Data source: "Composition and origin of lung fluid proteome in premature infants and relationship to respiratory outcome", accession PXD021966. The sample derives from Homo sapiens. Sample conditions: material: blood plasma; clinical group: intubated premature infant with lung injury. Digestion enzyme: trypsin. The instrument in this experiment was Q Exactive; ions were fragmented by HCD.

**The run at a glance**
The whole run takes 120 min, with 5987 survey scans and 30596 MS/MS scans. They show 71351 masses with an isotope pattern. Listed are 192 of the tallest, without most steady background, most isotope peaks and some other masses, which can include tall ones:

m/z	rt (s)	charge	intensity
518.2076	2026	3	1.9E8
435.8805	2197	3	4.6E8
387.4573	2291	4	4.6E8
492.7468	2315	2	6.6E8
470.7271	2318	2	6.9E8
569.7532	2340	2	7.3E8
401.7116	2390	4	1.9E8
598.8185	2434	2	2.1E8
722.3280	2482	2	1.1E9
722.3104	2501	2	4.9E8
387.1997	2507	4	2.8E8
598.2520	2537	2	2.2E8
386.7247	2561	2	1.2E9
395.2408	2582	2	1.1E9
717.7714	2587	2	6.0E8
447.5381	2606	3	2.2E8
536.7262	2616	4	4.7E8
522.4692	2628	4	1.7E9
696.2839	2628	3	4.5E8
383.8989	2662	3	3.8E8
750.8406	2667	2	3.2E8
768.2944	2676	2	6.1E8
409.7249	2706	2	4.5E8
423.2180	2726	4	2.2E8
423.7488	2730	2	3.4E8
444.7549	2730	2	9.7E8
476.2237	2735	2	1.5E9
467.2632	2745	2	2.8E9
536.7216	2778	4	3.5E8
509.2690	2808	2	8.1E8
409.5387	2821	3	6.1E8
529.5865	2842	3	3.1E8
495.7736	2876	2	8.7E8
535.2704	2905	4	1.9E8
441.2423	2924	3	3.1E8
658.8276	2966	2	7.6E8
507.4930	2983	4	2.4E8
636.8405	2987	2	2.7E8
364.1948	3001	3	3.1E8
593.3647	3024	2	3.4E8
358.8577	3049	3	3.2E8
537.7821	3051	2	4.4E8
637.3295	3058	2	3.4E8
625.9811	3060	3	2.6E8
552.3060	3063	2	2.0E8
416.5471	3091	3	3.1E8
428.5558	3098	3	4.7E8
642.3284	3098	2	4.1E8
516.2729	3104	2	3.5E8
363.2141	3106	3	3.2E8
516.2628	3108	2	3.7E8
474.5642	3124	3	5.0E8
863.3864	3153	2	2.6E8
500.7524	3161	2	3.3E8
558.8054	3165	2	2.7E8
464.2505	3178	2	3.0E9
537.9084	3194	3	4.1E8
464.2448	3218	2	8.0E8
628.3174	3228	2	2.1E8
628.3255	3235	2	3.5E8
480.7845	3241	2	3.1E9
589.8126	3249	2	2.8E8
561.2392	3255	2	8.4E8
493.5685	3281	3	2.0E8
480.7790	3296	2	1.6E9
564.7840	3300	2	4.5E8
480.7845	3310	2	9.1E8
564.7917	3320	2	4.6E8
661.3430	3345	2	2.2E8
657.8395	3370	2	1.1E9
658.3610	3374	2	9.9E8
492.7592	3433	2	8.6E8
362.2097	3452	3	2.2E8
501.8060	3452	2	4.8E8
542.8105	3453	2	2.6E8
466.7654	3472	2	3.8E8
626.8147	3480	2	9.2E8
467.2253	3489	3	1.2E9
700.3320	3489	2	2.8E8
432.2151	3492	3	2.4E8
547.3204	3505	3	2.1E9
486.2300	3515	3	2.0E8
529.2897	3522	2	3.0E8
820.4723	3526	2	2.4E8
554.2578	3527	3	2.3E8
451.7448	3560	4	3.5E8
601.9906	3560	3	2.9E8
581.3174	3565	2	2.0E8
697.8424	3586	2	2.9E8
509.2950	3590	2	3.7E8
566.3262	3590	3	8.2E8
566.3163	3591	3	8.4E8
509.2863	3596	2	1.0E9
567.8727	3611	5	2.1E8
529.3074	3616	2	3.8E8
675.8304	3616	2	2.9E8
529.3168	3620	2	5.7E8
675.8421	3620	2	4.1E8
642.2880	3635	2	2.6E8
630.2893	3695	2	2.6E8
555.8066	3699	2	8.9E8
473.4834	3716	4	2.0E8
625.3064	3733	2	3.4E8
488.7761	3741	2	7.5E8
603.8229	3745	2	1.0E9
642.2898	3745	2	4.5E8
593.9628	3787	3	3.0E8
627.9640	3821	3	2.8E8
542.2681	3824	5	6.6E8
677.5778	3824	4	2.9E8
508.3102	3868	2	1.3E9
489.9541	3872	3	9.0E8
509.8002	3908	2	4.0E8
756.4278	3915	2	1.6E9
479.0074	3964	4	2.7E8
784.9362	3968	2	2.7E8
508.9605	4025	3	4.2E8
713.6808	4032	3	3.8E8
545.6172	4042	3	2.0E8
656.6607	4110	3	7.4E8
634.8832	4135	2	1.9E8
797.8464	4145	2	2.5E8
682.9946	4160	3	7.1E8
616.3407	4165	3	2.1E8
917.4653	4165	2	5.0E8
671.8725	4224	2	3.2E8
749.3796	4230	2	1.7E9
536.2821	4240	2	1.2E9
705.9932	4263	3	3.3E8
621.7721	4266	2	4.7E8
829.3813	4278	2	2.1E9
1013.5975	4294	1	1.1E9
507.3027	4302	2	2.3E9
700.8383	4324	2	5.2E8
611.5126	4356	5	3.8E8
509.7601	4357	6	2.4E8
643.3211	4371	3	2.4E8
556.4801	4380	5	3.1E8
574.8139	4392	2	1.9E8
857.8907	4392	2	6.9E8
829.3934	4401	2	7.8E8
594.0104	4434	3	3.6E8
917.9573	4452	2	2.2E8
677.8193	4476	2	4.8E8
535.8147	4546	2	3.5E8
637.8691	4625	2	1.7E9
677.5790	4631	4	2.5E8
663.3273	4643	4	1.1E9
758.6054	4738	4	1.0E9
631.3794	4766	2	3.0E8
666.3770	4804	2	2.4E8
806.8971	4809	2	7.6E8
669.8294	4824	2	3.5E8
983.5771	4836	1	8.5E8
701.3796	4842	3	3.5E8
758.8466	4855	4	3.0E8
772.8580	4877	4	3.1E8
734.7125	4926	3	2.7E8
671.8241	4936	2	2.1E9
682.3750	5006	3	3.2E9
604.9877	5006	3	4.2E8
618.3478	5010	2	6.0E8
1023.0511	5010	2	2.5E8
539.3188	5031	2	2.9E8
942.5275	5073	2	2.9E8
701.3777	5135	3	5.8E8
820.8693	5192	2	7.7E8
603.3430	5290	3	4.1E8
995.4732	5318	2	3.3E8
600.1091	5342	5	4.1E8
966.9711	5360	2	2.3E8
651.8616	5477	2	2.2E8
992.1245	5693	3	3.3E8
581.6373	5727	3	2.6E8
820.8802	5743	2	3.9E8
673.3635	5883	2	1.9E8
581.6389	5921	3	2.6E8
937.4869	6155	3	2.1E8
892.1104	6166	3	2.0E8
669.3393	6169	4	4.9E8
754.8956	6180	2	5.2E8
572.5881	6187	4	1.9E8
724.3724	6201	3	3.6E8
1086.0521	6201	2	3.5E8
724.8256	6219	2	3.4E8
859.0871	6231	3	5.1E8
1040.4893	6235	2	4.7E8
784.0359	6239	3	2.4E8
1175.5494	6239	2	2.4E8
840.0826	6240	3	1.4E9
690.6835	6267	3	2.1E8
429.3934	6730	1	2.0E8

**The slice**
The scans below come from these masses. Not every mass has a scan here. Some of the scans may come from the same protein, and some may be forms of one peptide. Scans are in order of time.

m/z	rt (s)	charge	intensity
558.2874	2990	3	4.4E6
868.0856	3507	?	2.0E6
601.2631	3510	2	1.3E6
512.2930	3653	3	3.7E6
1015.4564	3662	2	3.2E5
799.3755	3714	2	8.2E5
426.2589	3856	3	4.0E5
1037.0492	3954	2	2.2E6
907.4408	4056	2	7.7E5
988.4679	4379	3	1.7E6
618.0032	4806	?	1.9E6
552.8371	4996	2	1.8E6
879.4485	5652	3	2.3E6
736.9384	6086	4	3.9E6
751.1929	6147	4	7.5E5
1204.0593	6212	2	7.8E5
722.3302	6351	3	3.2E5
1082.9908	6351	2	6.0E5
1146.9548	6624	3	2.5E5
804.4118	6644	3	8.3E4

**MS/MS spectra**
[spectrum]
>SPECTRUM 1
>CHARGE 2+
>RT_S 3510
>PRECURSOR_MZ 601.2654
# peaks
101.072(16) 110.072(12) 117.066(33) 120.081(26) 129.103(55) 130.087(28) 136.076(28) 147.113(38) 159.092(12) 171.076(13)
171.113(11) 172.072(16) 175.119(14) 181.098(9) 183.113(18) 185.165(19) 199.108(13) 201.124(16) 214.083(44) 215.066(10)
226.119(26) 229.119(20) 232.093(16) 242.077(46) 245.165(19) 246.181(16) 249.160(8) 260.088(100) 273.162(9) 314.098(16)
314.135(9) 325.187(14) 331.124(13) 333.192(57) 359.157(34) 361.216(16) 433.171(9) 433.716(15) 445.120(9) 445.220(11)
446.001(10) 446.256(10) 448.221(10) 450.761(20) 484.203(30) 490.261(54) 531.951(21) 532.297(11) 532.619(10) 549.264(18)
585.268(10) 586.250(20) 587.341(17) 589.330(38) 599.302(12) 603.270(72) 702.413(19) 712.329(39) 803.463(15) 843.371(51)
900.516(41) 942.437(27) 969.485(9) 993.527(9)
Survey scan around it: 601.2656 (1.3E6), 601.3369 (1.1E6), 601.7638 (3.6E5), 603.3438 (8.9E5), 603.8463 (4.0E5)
Best hit: [+57.0215]-SDVMYTDWK
Estimated confidence: 0.70
Next best: -
Source protein: Alpha-1-acid glycoprotein 2 (ORM2, P19652), if the peptide is right
Peak assignments: y1+ (147.113), y2+ (333.192), y3+ (448.221), y4+ (549.264), y5+ (712.329), y6+ (843.371), y7+ (942.437), b2+ (260.088), b3+ (359.157), y1-H2O+ (129.103), y1-NH3+ (130.087), b2-H2O+ (242.077), a1+ (117.066), a2+ (232.093), imm Y (136.076), imm W (159.092)

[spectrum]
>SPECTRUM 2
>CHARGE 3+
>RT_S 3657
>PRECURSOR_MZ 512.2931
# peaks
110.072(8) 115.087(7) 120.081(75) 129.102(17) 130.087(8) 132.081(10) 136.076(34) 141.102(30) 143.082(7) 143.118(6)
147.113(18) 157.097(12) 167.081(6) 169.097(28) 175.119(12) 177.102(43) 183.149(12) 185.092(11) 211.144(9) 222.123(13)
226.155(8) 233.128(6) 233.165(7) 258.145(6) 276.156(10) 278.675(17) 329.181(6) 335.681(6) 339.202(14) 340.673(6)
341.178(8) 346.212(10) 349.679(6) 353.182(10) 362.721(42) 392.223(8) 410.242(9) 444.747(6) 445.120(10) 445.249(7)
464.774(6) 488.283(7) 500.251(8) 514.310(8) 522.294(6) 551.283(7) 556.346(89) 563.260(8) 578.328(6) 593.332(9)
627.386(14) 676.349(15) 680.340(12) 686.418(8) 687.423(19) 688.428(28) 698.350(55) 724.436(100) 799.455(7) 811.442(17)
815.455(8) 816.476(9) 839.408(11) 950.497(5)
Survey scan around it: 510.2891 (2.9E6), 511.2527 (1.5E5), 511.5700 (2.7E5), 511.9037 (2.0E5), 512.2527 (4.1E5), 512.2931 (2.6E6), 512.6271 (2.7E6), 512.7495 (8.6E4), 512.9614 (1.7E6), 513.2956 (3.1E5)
Best hit: KPLERVFQ[+0.9840]FLEK
Estimated confidence: 0.35
Next best: KPLERVFQFLEK with an M+1 precursor (0.05)
The 1 Da shift has two readings: isotope or deamidation.
Source protein: Complement C5 (C5, P01031), if the peptide is right
Peak assignments for the leading candidate: y1+ (147.113), y2+ (276.156), b2+ (226.155), y1-H2O+ (129.102), y1-NH3+ (130.087), y2-H2O+ (258.145), imm F (120.081)

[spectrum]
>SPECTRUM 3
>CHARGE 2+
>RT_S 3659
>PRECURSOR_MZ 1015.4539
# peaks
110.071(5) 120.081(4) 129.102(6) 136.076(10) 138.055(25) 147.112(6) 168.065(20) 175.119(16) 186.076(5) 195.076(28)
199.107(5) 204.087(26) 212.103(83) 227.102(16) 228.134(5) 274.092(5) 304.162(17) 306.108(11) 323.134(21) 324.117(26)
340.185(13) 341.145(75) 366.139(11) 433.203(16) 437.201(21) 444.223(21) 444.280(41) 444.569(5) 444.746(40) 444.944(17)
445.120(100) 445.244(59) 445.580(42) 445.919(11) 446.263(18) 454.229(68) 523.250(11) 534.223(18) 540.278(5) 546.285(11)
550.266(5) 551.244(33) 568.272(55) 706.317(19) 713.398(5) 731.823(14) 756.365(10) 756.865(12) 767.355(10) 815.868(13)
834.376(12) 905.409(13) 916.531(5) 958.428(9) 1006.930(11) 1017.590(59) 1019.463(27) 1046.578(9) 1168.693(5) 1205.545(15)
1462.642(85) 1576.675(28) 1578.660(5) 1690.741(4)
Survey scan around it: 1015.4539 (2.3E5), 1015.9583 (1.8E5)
Best hit: NPELNPC[+57.0215]SVNAQC[+57.0215]IEER
Estimated confidence: 0.99
Next best: -
Source protein: Thrombospondin-4 (THBS4, P35443)
Peak assignments: y1+ (175.119), y2+ (304.162), y3+ (433.203), y4+ (546.285), y5+ (706.317), y6+ (834.376), y7+ (905.409), y8+ (1019.463), y10+ (1205.545), y12+ (1462.642), y12++ (731.823), y13+ (1576.675), y16++ (958.428), b2+ (212.103), b3+ (341.145), b4+ (454.229), b5+ (568.272), b2-NH3+ (195.076), b3-H2O+ (323.134), b3-NH3+ (324.117), b4-NH3+ (437.201), b5-H2O+ (550.266), b5-NH3+ (551.244), a5+ (540.278), p-NH3++ (1006.930), int(PE-CO) (199.107), int(PE) (227.102), int(LN) (228.134), int(PEL) (340.185)

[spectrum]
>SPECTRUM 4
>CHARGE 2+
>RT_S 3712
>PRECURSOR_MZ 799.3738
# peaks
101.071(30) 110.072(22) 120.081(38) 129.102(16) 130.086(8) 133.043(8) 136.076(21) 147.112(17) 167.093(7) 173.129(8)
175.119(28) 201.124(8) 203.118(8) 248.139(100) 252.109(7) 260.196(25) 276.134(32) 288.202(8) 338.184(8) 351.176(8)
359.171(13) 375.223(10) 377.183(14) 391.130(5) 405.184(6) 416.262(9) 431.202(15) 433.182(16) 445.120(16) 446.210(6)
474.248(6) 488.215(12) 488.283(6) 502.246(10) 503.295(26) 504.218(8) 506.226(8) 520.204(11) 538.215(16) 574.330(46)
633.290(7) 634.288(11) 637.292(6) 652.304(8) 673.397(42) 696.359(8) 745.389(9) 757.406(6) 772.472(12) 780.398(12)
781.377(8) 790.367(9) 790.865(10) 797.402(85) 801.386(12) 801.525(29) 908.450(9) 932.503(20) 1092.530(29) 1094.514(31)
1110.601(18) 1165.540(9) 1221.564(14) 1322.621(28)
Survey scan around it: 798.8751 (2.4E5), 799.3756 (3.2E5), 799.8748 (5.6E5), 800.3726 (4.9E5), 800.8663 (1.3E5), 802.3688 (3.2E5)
Best hit: [+57.0215]-AFTEC[+57.0215]C[+57.0215]VVASQLR
Estimated confidence: 0.70
Next best: -
Source protein: Complement C5 (C5, P01031), if the peptide is right
Peak assignments: y1+ (175.119), y2+ (288.202), y3+ (416.262), y4+ (503.295), y5+ (574.330), y6+ (673.397), y7+ (772.472), y8+ (932.503), y9+ (1092.530), y10+ (1221.564), y11+ (1322.621), b2+ (276.134), b3+ (377.183), b4+ (506.226), b3-H2O+ (359.171), b4-H2O+ (488.215), a1+ (101.071), a2+ (248.139), p-H2O++ (790.367), p-NH3++ (790.865), int(TEC[+57.0215]) (391.130), imm F (120.081), imm C(cam) (133.043)

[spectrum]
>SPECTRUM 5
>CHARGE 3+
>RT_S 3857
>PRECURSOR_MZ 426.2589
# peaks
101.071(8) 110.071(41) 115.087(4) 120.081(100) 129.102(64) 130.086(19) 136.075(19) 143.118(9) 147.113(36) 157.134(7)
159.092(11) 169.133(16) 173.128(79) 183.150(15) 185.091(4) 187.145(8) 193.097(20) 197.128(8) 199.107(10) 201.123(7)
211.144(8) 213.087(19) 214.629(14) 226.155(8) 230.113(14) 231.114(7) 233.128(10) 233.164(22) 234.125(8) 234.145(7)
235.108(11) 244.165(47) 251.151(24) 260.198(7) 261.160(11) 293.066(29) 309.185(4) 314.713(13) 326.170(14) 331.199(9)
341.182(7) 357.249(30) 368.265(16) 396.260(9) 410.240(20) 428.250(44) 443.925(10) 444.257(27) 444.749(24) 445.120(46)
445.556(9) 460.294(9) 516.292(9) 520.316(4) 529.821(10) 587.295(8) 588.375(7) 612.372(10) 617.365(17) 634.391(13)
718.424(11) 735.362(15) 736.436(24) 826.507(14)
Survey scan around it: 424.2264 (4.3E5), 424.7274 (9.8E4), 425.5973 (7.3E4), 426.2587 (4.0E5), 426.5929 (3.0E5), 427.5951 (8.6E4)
Best hit: SLLHTLALPSPK
Estimated confidence: 0.99
Next best: -
Source protein: Serpin A11 (SERPINA11, Q86U17)
Peak assignments: y1+ (147.113), y2+ (244.165), y3+ (331.199), y4+ (428.250), y4++ (214.629), y6+ (612.372), y8+ (826.507), b2+ (201.123), b7+ (736.436), y1-H2O+ (129.102), y1-NH3+ (130.086), y2-H2O+ (226.155), y4-H2O+ (410.240), y10-H2O++ (529.821), b7-H2O+ (718.424), a2+ (173.128), imm H (110.071)

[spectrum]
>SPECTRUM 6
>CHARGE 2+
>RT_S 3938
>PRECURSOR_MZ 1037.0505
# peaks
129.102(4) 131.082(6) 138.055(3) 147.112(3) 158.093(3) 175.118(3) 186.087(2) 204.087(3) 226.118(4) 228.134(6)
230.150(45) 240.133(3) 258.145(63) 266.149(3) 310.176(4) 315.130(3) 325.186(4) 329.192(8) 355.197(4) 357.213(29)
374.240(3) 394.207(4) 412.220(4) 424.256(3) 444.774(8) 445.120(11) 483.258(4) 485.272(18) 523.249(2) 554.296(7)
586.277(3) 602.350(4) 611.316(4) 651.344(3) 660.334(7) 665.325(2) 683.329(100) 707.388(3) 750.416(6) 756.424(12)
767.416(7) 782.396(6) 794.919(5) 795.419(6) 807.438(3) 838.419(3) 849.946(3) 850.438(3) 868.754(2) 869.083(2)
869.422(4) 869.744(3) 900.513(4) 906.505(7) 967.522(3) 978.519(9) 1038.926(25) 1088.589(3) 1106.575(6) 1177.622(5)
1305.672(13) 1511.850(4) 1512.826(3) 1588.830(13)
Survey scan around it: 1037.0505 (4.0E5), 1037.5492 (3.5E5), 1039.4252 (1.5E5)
Best hit: [+57.0215]-TVVQPSVGAAAGPVVPPC[+57.0215]PGR
Estimated confidence: 0.75
Next best: -
Source protein: Alpha-2-HS-glycoprotein (AHSG, P02765), if the peptide is right
Peak assignments: y1+ (175.118), y3+ (329.192), y5+ (586.277), y6+ (683.329), y7+ (782.396), y9+ (978.519), y11+ (1106.575), y12+ (1177.622), y14+ (1305.672), y17+ (1588.830), y17++ (794.919), b2+ (258.145), b3+ (357.213), b4+ (485.272), b10+ (967.522), y1-NH3+ (158.093), y18-H2O++ (849.946), y18-NH3++ (850.438), b2-H2O+ (240.133), b6-H2O+ (651.344), b7-H2O+ (750.416), b8-H2O+ (807.438), a1+ (131.082), a2+ (230.150), int(QP) (226.118), int(VQ) (228.134), int(VQP) (325.186), int(VQPS) (412.220), int(VVQP) (424.256), int(PSVGAA) (483.258), y17++ isotope (795.419)

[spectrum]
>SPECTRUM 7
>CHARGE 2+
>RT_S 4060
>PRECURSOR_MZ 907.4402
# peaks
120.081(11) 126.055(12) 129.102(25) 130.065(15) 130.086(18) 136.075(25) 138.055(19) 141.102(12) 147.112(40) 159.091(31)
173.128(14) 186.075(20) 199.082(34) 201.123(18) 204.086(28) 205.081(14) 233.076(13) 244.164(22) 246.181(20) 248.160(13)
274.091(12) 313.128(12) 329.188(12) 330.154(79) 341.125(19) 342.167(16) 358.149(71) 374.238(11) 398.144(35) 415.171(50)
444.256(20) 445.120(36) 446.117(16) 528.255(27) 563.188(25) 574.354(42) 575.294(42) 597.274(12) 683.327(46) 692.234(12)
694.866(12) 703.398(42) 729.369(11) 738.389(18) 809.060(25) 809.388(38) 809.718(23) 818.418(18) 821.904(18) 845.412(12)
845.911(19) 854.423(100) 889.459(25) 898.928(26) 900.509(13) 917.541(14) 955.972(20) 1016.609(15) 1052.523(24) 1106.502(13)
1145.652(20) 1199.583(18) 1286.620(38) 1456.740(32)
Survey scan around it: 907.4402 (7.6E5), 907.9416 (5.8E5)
Best hit: [+57.0215]-NWGLSFYADKPETTK
Estimated confidence: 0.75
Next best: -
Source protein: Alpha-1-acid glycoprotein 2 (ORM2, P19652), if the peptide is right
Peak assignments: y1+ (147.112), y2+ (248.160), y5+ (575.294), y6+ (703.398), y7+ (818.418), y8+ (889.459), y9+ (1052.523), y10+ (1199.583), y11+ (1286.620), y13+ (1456.740), y14++ (821.904), b2+ (358.149), b3+ (415.171), b4+ (528.255), y1-H2O+ (129.102), y1-NH3+ (130.086), b2-NH3+ (341.125), b3-NH3+ (398.144), b5-H2O+ (597.274), a2+ (330.154), p-NH3++ (898.928), int(LS-CO) (173.128), int(LS) (201.123), imm F (120.081), imm Y (136.075), imm W (159.091)

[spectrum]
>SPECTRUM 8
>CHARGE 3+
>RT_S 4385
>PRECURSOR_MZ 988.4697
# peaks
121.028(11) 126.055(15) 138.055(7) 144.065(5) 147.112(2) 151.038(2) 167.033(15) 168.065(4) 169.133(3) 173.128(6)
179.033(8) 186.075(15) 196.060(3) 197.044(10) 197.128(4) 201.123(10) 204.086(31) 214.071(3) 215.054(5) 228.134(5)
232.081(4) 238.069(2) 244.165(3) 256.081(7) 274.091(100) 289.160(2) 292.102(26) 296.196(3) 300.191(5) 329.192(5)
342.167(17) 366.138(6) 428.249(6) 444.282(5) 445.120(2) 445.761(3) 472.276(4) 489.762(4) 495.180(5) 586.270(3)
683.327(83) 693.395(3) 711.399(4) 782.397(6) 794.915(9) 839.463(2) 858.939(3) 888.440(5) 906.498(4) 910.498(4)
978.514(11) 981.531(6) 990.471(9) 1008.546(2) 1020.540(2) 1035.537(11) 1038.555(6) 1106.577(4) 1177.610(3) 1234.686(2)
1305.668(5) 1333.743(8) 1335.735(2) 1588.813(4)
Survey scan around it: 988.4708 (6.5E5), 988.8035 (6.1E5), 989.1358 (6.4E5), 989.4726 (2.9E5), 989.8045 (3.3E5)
Best hit: unidentified

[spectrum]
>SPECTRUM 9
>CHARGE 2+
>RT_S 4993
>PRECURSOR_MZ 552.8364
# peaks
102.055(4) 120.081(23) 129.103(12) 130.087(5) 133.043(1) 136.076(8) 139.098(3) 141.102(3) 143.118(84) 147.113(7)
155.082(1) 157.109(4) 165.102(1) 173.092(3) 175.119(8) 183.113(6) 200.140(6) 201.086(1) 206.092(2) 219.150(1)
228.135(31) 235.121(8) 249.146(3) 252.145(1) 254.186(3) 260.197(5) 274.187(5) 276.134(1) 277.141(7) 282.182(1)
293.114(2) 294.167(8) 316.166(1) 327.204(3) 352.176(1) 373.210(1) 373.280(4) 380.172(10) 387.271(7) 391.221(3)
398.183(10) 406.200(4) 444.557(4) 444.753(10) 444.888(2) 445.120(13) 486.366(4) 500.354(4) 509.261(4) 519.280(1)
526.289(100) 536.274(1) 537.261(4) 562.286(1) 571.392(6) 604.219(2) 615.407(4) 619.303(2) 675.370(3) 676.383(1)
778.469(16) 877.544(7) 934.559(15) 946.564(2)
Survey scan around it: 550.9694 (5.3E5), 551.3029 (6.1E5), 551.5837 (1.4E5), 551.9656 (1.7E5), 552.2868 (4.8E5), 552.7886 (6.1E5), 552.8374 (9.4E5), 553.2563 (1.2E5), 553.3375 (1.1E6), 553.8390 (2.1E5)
Best hit: [+57.0215]-LGVYELLLK
Estimated confidence: 0.85
Next best: -
Source protein: Inter-alpha-trypsin inhibitor heavy chain H4 (ITIH4, Q14624)
Peak assignments: y1+ (147.113), y2+ (260.197), y3+ (373.280), y4+ (486.366), y5+ (615.407), y6+ (778.469), y7+ (877.544), y8+ (934.559), b2+ (228.135), b3+ (327.204), b5+ (619.303), y1-H2O+ (129.103), y1-NH3+ (130.087), a1+ (143.118), a2+ (200.140), int(YEL) (406.200), int(YELL) (519.280), imm E (102.055), imm Y (136.076)

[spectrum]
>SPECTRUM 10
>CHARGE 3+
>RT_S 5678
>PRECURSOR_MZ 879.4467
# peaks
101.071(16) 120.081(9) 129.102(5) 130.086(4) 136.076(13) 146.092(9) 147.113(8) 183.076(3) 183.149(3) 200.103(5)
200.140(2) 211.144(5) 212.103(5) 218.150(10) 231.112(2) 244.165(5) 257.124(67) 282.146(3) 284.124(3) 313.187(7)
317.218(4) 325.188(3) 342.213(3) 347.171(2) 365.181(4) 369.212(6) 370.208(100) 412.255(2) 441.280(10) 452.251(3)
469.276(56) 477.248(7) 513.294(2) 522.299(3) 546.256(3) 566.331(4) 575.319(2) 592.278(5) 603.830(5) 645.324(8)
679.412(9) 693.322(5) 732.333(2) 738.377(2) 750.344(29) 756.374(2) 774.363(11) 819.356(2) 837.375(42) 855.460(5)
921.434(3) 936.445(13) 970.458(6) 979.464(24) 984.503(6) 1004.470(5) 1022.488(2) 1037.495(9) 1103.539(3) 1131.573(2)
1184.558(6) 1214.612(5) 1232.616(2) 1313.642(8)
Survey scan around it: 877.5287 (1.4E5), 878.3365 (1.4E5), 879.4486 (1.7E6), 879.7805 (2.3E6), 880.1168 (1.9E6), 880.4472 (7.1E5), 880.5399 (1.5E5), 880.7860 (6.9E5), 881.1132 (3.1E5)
Best hit: unidentified

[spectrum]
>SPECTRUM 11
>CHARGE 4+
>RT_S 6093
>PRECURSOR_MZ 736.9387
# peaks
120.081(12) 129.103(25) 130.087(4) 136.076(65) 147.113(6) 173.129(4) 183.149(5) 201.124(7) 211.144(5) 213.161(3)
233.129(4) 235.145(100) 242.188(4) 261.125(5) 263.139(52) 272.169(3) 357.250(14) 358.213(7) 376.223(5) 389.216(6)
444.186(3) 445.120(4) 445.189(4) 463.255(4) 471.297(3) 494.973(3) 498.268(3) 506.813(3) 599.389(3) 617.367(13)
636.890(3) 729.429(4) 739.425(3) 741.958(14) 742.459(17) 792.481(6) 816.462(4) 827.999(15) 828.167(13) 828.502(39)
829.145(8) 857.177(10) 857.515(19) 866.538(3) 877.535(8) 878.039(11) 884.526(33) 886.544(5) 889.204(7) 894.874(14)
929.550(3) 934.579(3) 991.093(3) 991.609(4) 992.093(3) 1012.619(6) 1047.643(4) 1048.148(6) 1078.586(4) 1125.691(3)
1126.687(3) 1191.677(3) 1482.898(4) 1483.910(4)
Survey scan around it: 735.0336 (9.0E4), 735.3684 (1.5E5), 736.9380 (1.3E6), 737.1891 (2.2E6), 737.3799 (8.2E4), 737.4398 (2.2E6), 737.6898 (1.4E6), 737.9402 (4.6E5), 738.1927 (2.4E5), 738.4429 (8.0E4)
Best hit: YVLSPYKLNLVATPLFLKPGIPYPIK
Estimated confidence: 0.99
Next best: -
Source protein: Complement C5 (C5, P01031)
Peak assignments: y1+ (147.113), y3+ (357.250), y5+ (617.367), y8+ (884.526), y9+ (1012.619), y9++ (506.813), y11++ (636.890), y13+ (1482.898), y13++ (741.958), y13+++ (494.973), y14++ (792.481), y15++ (827.999), y16++ (877.535), y18++ (991.093), y19++ (1047.643), y22+++ (828.167), y23+++ (857.177), y24+++ (894.874), b2+ (263.139), b3+ (376.223), b4+ (463.255), b9+ (1078.586), b10+ (1191.677), y1-H2O+ (129.103), y1-NH3+ (130.087), y2-H2O+ (242.188), b3-H2O+ (358.213), a2+ (235.145), int(LS-CO) (173.129), int(PL-CO) (183.149), int(LS) (201.124), int(PL) (211.144), int(VL) (213.161), int(PY-CO) (233.129), int(PY) (261.125), int(PYK) (389.216), int(PLFL) (471.297), int(PLFLK) (599.389), int(PYKLNL) (729.429), imm F (120.081), imm Y (136.076), y13++ isotope (742.459), y23+++ isotope (857.515), y16++ isotope (878.039), y19++ isotope (1048.148), y13+ isotope (1483.910)

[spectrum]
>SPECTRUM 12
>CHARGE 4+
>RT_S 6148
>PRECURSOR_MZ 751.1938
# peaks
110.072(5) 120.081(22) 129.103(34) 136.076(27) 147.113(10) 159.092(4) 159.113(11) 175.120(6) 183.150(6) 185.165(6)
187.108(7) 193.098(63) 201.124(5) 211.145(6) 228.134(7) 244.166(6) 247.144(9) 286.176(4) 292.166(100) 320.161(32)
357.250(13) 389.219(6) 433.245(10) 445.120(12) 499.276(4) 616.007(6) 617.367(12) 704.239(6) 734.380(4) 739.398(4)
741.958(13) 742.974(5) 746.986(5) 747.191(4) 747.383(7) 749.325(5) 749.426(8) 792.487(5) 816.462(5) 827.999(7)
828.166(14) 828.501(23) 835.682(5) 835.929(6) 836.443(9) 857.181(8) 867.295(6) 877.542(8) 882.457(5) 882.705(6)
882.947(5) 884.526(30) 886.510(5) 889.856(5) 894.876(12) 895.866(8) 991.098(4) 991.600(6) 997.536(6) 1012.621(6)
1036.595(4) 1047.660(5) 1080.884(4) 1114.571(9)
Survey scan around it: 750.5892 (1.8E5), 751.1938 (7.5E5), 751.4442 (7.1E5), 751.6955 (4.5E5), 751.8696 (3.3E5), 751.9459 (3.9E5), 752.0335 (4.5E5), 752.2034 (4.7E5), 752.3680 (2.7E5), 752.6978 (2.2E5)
Against scan 11, this peptide measures about 57.02 Da heavier. Shared peaks include that scan's y9+, y13++, y14++, y15++, y16++, y18++, y23+++ and y24+++. Moved by the same mass: scan 11's b2+ to 320.161, b3+ to 433.245.
Best hit: [+57.0215]-YVLSPYKLNLVATPLFLKPGIPYPIK
Estimated confidence: 0.70
Next best: -
Source protein: Complement C5 (C5, P01031), if the peptide is right
Peak assignments: y1+ (147.113), y3+ (357.250), y5+ (617.367), y8+ (884.526), y9+ (1012.621), y13++ (741.958), y14++ (792.487), y15++ (827.999), y16++ (877.542), y18++ (991.098), y23+++ (857.181), y24+++ (894.876), b2+ (320.161), b3+ (433.245), y1-H2O+ (129.103), a1+ (193.098), a2+ (292.166), int(PL-CO) (183.150), int(LS) (201.124), int(PL) (211.145), int(LN) (228.134), int(PYK) (389.219), imm F (120.081), imm Y (136.076), y18++ isotope (991.600)

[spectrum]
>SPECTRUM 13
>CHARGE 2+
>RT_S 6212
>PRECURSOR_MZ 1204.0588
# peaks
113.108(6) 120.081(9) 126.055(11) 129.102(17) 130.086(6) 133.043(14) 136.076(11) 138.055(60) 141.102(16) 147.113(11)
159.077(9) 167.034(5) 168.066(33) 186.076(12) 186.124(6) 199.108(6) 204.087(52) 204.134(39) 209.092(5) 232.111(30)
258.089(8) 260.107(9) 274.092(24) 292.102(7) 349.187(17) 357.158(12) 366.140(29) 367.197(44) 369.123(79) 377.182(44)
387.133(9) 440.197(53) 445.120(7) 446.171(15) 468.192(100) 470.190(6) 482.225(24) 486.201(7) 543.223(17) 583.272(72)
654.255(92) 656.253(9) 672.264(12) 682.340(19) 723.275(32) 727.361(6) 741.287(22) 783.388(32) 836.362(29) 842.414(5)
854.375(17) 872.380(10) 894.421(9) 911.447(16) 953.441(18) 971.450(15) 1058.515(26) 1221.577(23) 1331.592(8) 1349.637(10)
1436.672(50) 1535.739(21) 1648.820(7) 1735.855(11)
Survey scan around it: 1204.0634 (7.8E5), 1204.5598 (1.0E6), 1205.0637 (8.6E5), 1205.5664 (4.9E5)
Best hit: EPC[+57.0215]VE[+57.0215]SLVSQYFQTVTDYGK
Estimated confidence: 0.75
Next best: -
Source protein: Apolipoprotein A-II (APOA2, P02652), if the peptide is right
Peak assignments: y1+ (147.113), y2+ (204.134), y3+ (367.197), y4+ (482.225), y5+ (583.272), y6+ (682.340), y7+ (783.388), y8+ (911.447), y9+ (1058.515), y10+ (1221.577), y11+ (1349.637), y12+ (1436.672), y13+ (1535.739), y14+ (1648.820), y15+ (1735.855), b3+ (387.133), b4+ (486.201), b5+ (672.264), b7+ (872.380), b8+ (971.450), y1-H2O+ (129.102), y1-NH3+ (130.086), y2-H2O+ (186.124), y3-H2O+ (349.187), y8-NH3+ (894.421), b2-H2O+ (209.092), b3-H2O+ (369.123), b4-H2O+ (468.192), b5-H2O+ (654.255), b6-H2O+ (741.287), b7-H2O+ (854.375), b8-H2O+ (953.441), b11-H2O+ (1331.592), a2+ (199.108), int(C[+57.0215]V-CO) (232.111), int(PC[+57.0215]) (258.089), int(C[+57.0215]V) (260.107), int(PC[+57.0215]V) (357.158), int(FQT) (377.182), int(C[+57.0215]VE[+57.0215]) (446.171), int(PC[+57.0215]VE[+57.0215]) (543.223), imm F (120.081), imm C(cam) (133.043), imm Y (136.076)

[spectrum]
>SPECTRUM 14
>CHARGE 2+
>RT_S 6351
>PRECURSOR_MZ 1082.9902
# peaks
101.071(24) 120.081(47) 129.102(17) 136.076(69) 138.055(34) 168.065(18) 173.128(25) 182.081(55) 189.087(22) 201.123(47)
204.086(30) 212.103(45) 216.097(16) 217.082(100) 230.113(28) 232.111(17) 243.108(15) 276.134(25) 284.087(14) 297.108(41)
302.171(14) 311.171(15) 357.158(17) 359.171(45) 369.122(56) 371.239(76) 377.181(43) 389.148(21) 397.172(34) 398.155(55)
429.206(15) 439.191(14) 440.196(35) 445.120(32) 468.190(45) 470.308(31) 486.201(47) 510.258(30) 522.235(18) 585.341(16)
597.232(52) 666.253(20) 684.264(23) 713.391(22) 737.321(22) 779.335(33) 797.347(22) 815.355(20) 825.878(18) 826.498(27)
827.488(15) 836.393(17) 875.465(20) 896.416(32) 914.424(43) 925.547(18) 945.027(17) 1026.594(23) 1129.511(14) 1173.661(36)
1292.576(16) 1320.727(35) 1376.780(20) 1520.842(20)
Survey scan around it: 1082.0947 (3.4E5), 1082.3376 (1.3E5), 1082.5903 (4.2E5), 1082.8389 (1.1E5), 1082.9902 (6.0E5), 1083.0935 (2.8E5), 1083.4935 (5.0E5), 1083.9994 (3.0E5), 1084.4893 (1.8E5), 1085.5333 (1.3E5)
Best hit: EPC[+57.0215]VESLVSQYFQTVTDY
Estimated confidence: 0.90
Next best: -
Source protein: Apolipoprotein A-II (APOA2, P02652)
Peak assignments: y1+ (182.081), y2+ (297.108), y3+ (398.155), b4+ (486.201), b7+ (815.355), b8+ (914.424), b10+ (1129.511), b11+ (1292.576), b3-H2O+ (369.122), b4-H2O+ (468.190), b5-H2O+ (597.232), b6-H2O+ (684.264), b7-H2O+ (797.347), b8-H2O+ (896.416), int(TVT) (302.171), int(PC[+57.0215]V) (357.158), int(FQT-H2O) (359.171), int(FQT) (377.181), int(C[+57.0215]VE) (389.148), imm Q (101.071), imm F (120.081), imm Y (136.076)

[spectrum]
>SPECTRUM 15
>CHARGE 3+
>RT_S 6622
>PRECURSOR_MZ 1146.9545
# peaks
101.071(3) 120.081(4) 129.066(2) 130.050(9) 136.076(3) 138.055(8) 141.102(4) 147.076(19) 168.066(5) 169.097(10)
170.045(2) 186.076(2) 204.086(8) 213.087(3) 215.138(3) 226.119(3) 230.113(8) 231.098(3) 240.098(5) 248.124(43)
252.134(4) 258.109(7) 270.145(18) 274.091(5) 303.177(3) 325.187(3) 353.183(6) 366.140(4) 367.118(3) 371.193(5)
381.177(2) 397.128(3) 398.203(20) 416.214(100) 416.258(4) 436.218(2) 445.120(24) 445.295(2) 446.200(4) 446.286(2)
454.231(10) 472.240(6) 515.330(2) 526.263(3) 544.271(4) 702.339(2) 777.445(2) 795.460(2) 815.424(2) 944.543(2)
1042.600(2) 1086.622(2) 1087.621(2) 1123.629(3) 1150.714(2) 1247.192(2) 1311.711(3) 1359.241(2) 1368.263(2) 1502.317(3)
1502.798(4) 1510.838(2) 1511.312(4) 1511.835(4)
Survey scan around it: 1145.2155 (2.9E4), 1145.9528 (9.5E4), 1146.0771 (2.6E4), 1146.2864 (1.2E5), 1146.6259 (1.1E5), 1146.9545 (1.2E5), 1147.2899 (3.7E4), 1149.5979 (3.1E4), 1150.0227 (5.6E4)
Best hit: EQLTPLIKKAGTELVN[+0.9840]FLSYFVELGTQPATQ with an M+2 precursor
Estimated confidence: 0.60
Next best: EQLTPLIKKAGTELVNFLSYFVELGTQPATQ with an M+3 precursor (0.30)
The 1 Da shift has two readings: isotope or deamidation.
Source protein: Apolipoprotein A-II (APOA2, P02652)
Peak assignments for the leading candidate: y1+ (147.076), y2+ (248.124), y4+ (416.214), y5+ (544.271), y7+ (702.339), y8+ (815.424), b2+ (258.109), b3+ (371.193), b4+ (472.240), b7+ (795.460), b22++ (1247.192), b23++ (1311.711), b27++ (1511.312), y1-H2O+ (129.066), y1-NH3+ (130.050), y2-NH3+ (231.098), y4-H2O+ (398.203), y5-H2O+ (526.263), b2-H2O+ (240.098), b3-H2O+ (353.183), b4-H2O+ (454.231), b7-H2O+ (777.445), b24-H2O++ (1359.241), b27-H2O++ (1502.317), b27-NH3++ (1502.798), a2+ (230.113), int(PA-CO) (141.102), int(PA) (169.097), int(LT) (215.138), int(QP) (226.119), int(PAT-H2O) (252.134), int(PAT) (270.145), imm Q (101.071), imm F (120.081), imm Y (136.076)

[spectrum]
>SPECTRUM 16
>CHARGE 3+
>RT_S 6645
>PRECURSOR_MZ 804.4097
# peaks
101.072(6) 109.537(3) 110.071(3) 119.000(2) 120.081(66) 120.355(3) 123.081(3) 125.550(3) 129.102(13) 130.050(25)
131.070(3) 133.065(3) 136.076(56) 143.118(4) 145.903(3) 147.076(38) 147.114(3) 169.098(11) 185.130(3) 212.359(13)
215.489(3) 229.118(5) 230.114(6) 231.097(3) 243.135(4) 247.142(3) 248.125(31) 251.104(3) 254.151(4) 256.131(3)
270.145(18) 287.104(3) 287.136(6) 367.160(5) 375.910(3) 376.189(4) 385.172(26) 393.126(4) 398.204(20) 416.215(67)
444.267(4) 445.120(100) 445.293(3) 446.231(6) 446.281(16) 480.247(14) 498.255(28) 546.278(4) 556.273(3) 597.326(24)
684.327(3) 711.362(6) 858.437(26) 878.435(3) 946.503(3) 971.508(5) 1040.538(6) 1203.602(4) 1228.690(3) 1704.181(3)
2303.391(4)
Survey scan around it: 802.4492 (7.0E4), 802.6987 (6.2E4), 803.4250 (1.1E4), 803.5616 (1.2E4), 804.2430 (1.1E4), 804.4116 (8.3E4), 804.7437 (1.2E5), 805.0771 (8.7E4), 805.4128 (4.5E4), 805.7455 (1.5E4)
Best hit: [+26.0157]-AGTELVNFLSYFVELGTQPATQ
Estimated confidence: 0.40
Next best: -
Source protein: Apolipoprotein A-II (APOA2, P02652), if the peptide is right
Peak assignments: y1+ (147.076), y2+ (248.125), y4+ (416.215), b3+ (256.131), b4+ (385.172), b5+ (498.255), b6+ (597.326), b7+ (711.362), b8+ (858.437), y1-NH3+ (130.050), y2-H2O+ (230.114), y2-NH3+ (231.097), y4-H2O+ (398.204), y7-H2O+ (684.327), b4-H2O+ (367.160), b5-H2O+ (480.247), b10-H2O+ (1040.538), b11-H2O+ (1203.602), int(PA) (169.098), int(VE) (229.118), int(EL) (243.135), int(FV) (247.142), int(SY) (251.104), int(PAT) (270.145), int(GTQ) (287.136), int(FVE) (376.189), imm Q (101.072), imm F (120.081), imm Y (136.076)

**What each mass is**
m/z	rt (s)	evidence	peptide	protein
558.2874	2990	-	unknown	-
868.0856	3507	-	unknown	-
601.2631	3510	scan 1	[+57.0215]-SDVMYTDWK (uncertain)	ORM2, if the peptide is right
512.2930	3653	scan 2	KPLERVFQ[+0.9840]FLEK (only a guess)	C5, if the peptide is right
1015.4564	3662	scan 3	NPELNPC[+57.0215]SVNAQC[+57.0215]IEER	THBS4
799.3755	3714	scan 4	[+57.0215]-AFTEC[+57.0215]C[+57.0215]VVASQLR (uncertain)	C5, if the peptide is right
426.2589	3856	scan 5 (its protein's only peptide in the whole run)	SLLHTLALPSPK	SERPINA11 (rests on one peptide)
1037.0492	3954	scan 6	[+57.0215]-TVVQPSVGAAAGPVVPPC[+57.0215]PGR (uncertain)	AHSG, if the peptide is right
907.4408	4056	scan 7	[+57.0215]-NWGLSFYADKPETTK (uncertain)	ORM2, if the peptide is right
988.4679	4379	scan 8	unknown	-
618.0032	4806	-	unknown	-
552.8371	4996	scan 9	[+57.0215]-LGVYELLLK	ITIH4
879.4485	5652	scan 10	unknown	-
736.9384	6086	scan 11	YVLSPYKLNLVATPLFLKPGIPYPIK	C5
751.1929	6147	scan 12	[+57.0215]-YVLSPYKLNLVATPLFLKPGIPYPIK (uncertain)	C5, if the peptide is right
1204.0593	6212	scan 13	EPC[+57.0215]VE[+57.0215]SLVSQYFQTVTDYGK (uncertain)	APOA2, if the peptide is right
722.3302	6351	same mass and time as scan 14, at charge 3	EPC[+57.0215]VESLVSQYFQTVTDY	APOA2
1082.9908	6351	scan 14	EPC[+57.0215]VESLVSQYFQTVTDY	APOA2
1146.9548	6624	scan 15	EQLTPLIKKAGTELVN[+0.9840]FLSYFVELGTQPATQ with an M+2 precursor (uncertain)	APOA2
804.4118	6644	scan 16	[+26.0157]-AGTELVNFLSYFVELGTQPATQ (only a guess)	APOA2, if the peptide is right

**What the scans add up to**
- Scans 14 and 15: 2 peptides of Apolipoprotein A-II (APOA2, P02652). These scans cover residues 27-44 and 70-100 of its 100 residues. Scans 13 and 16 may belong here too.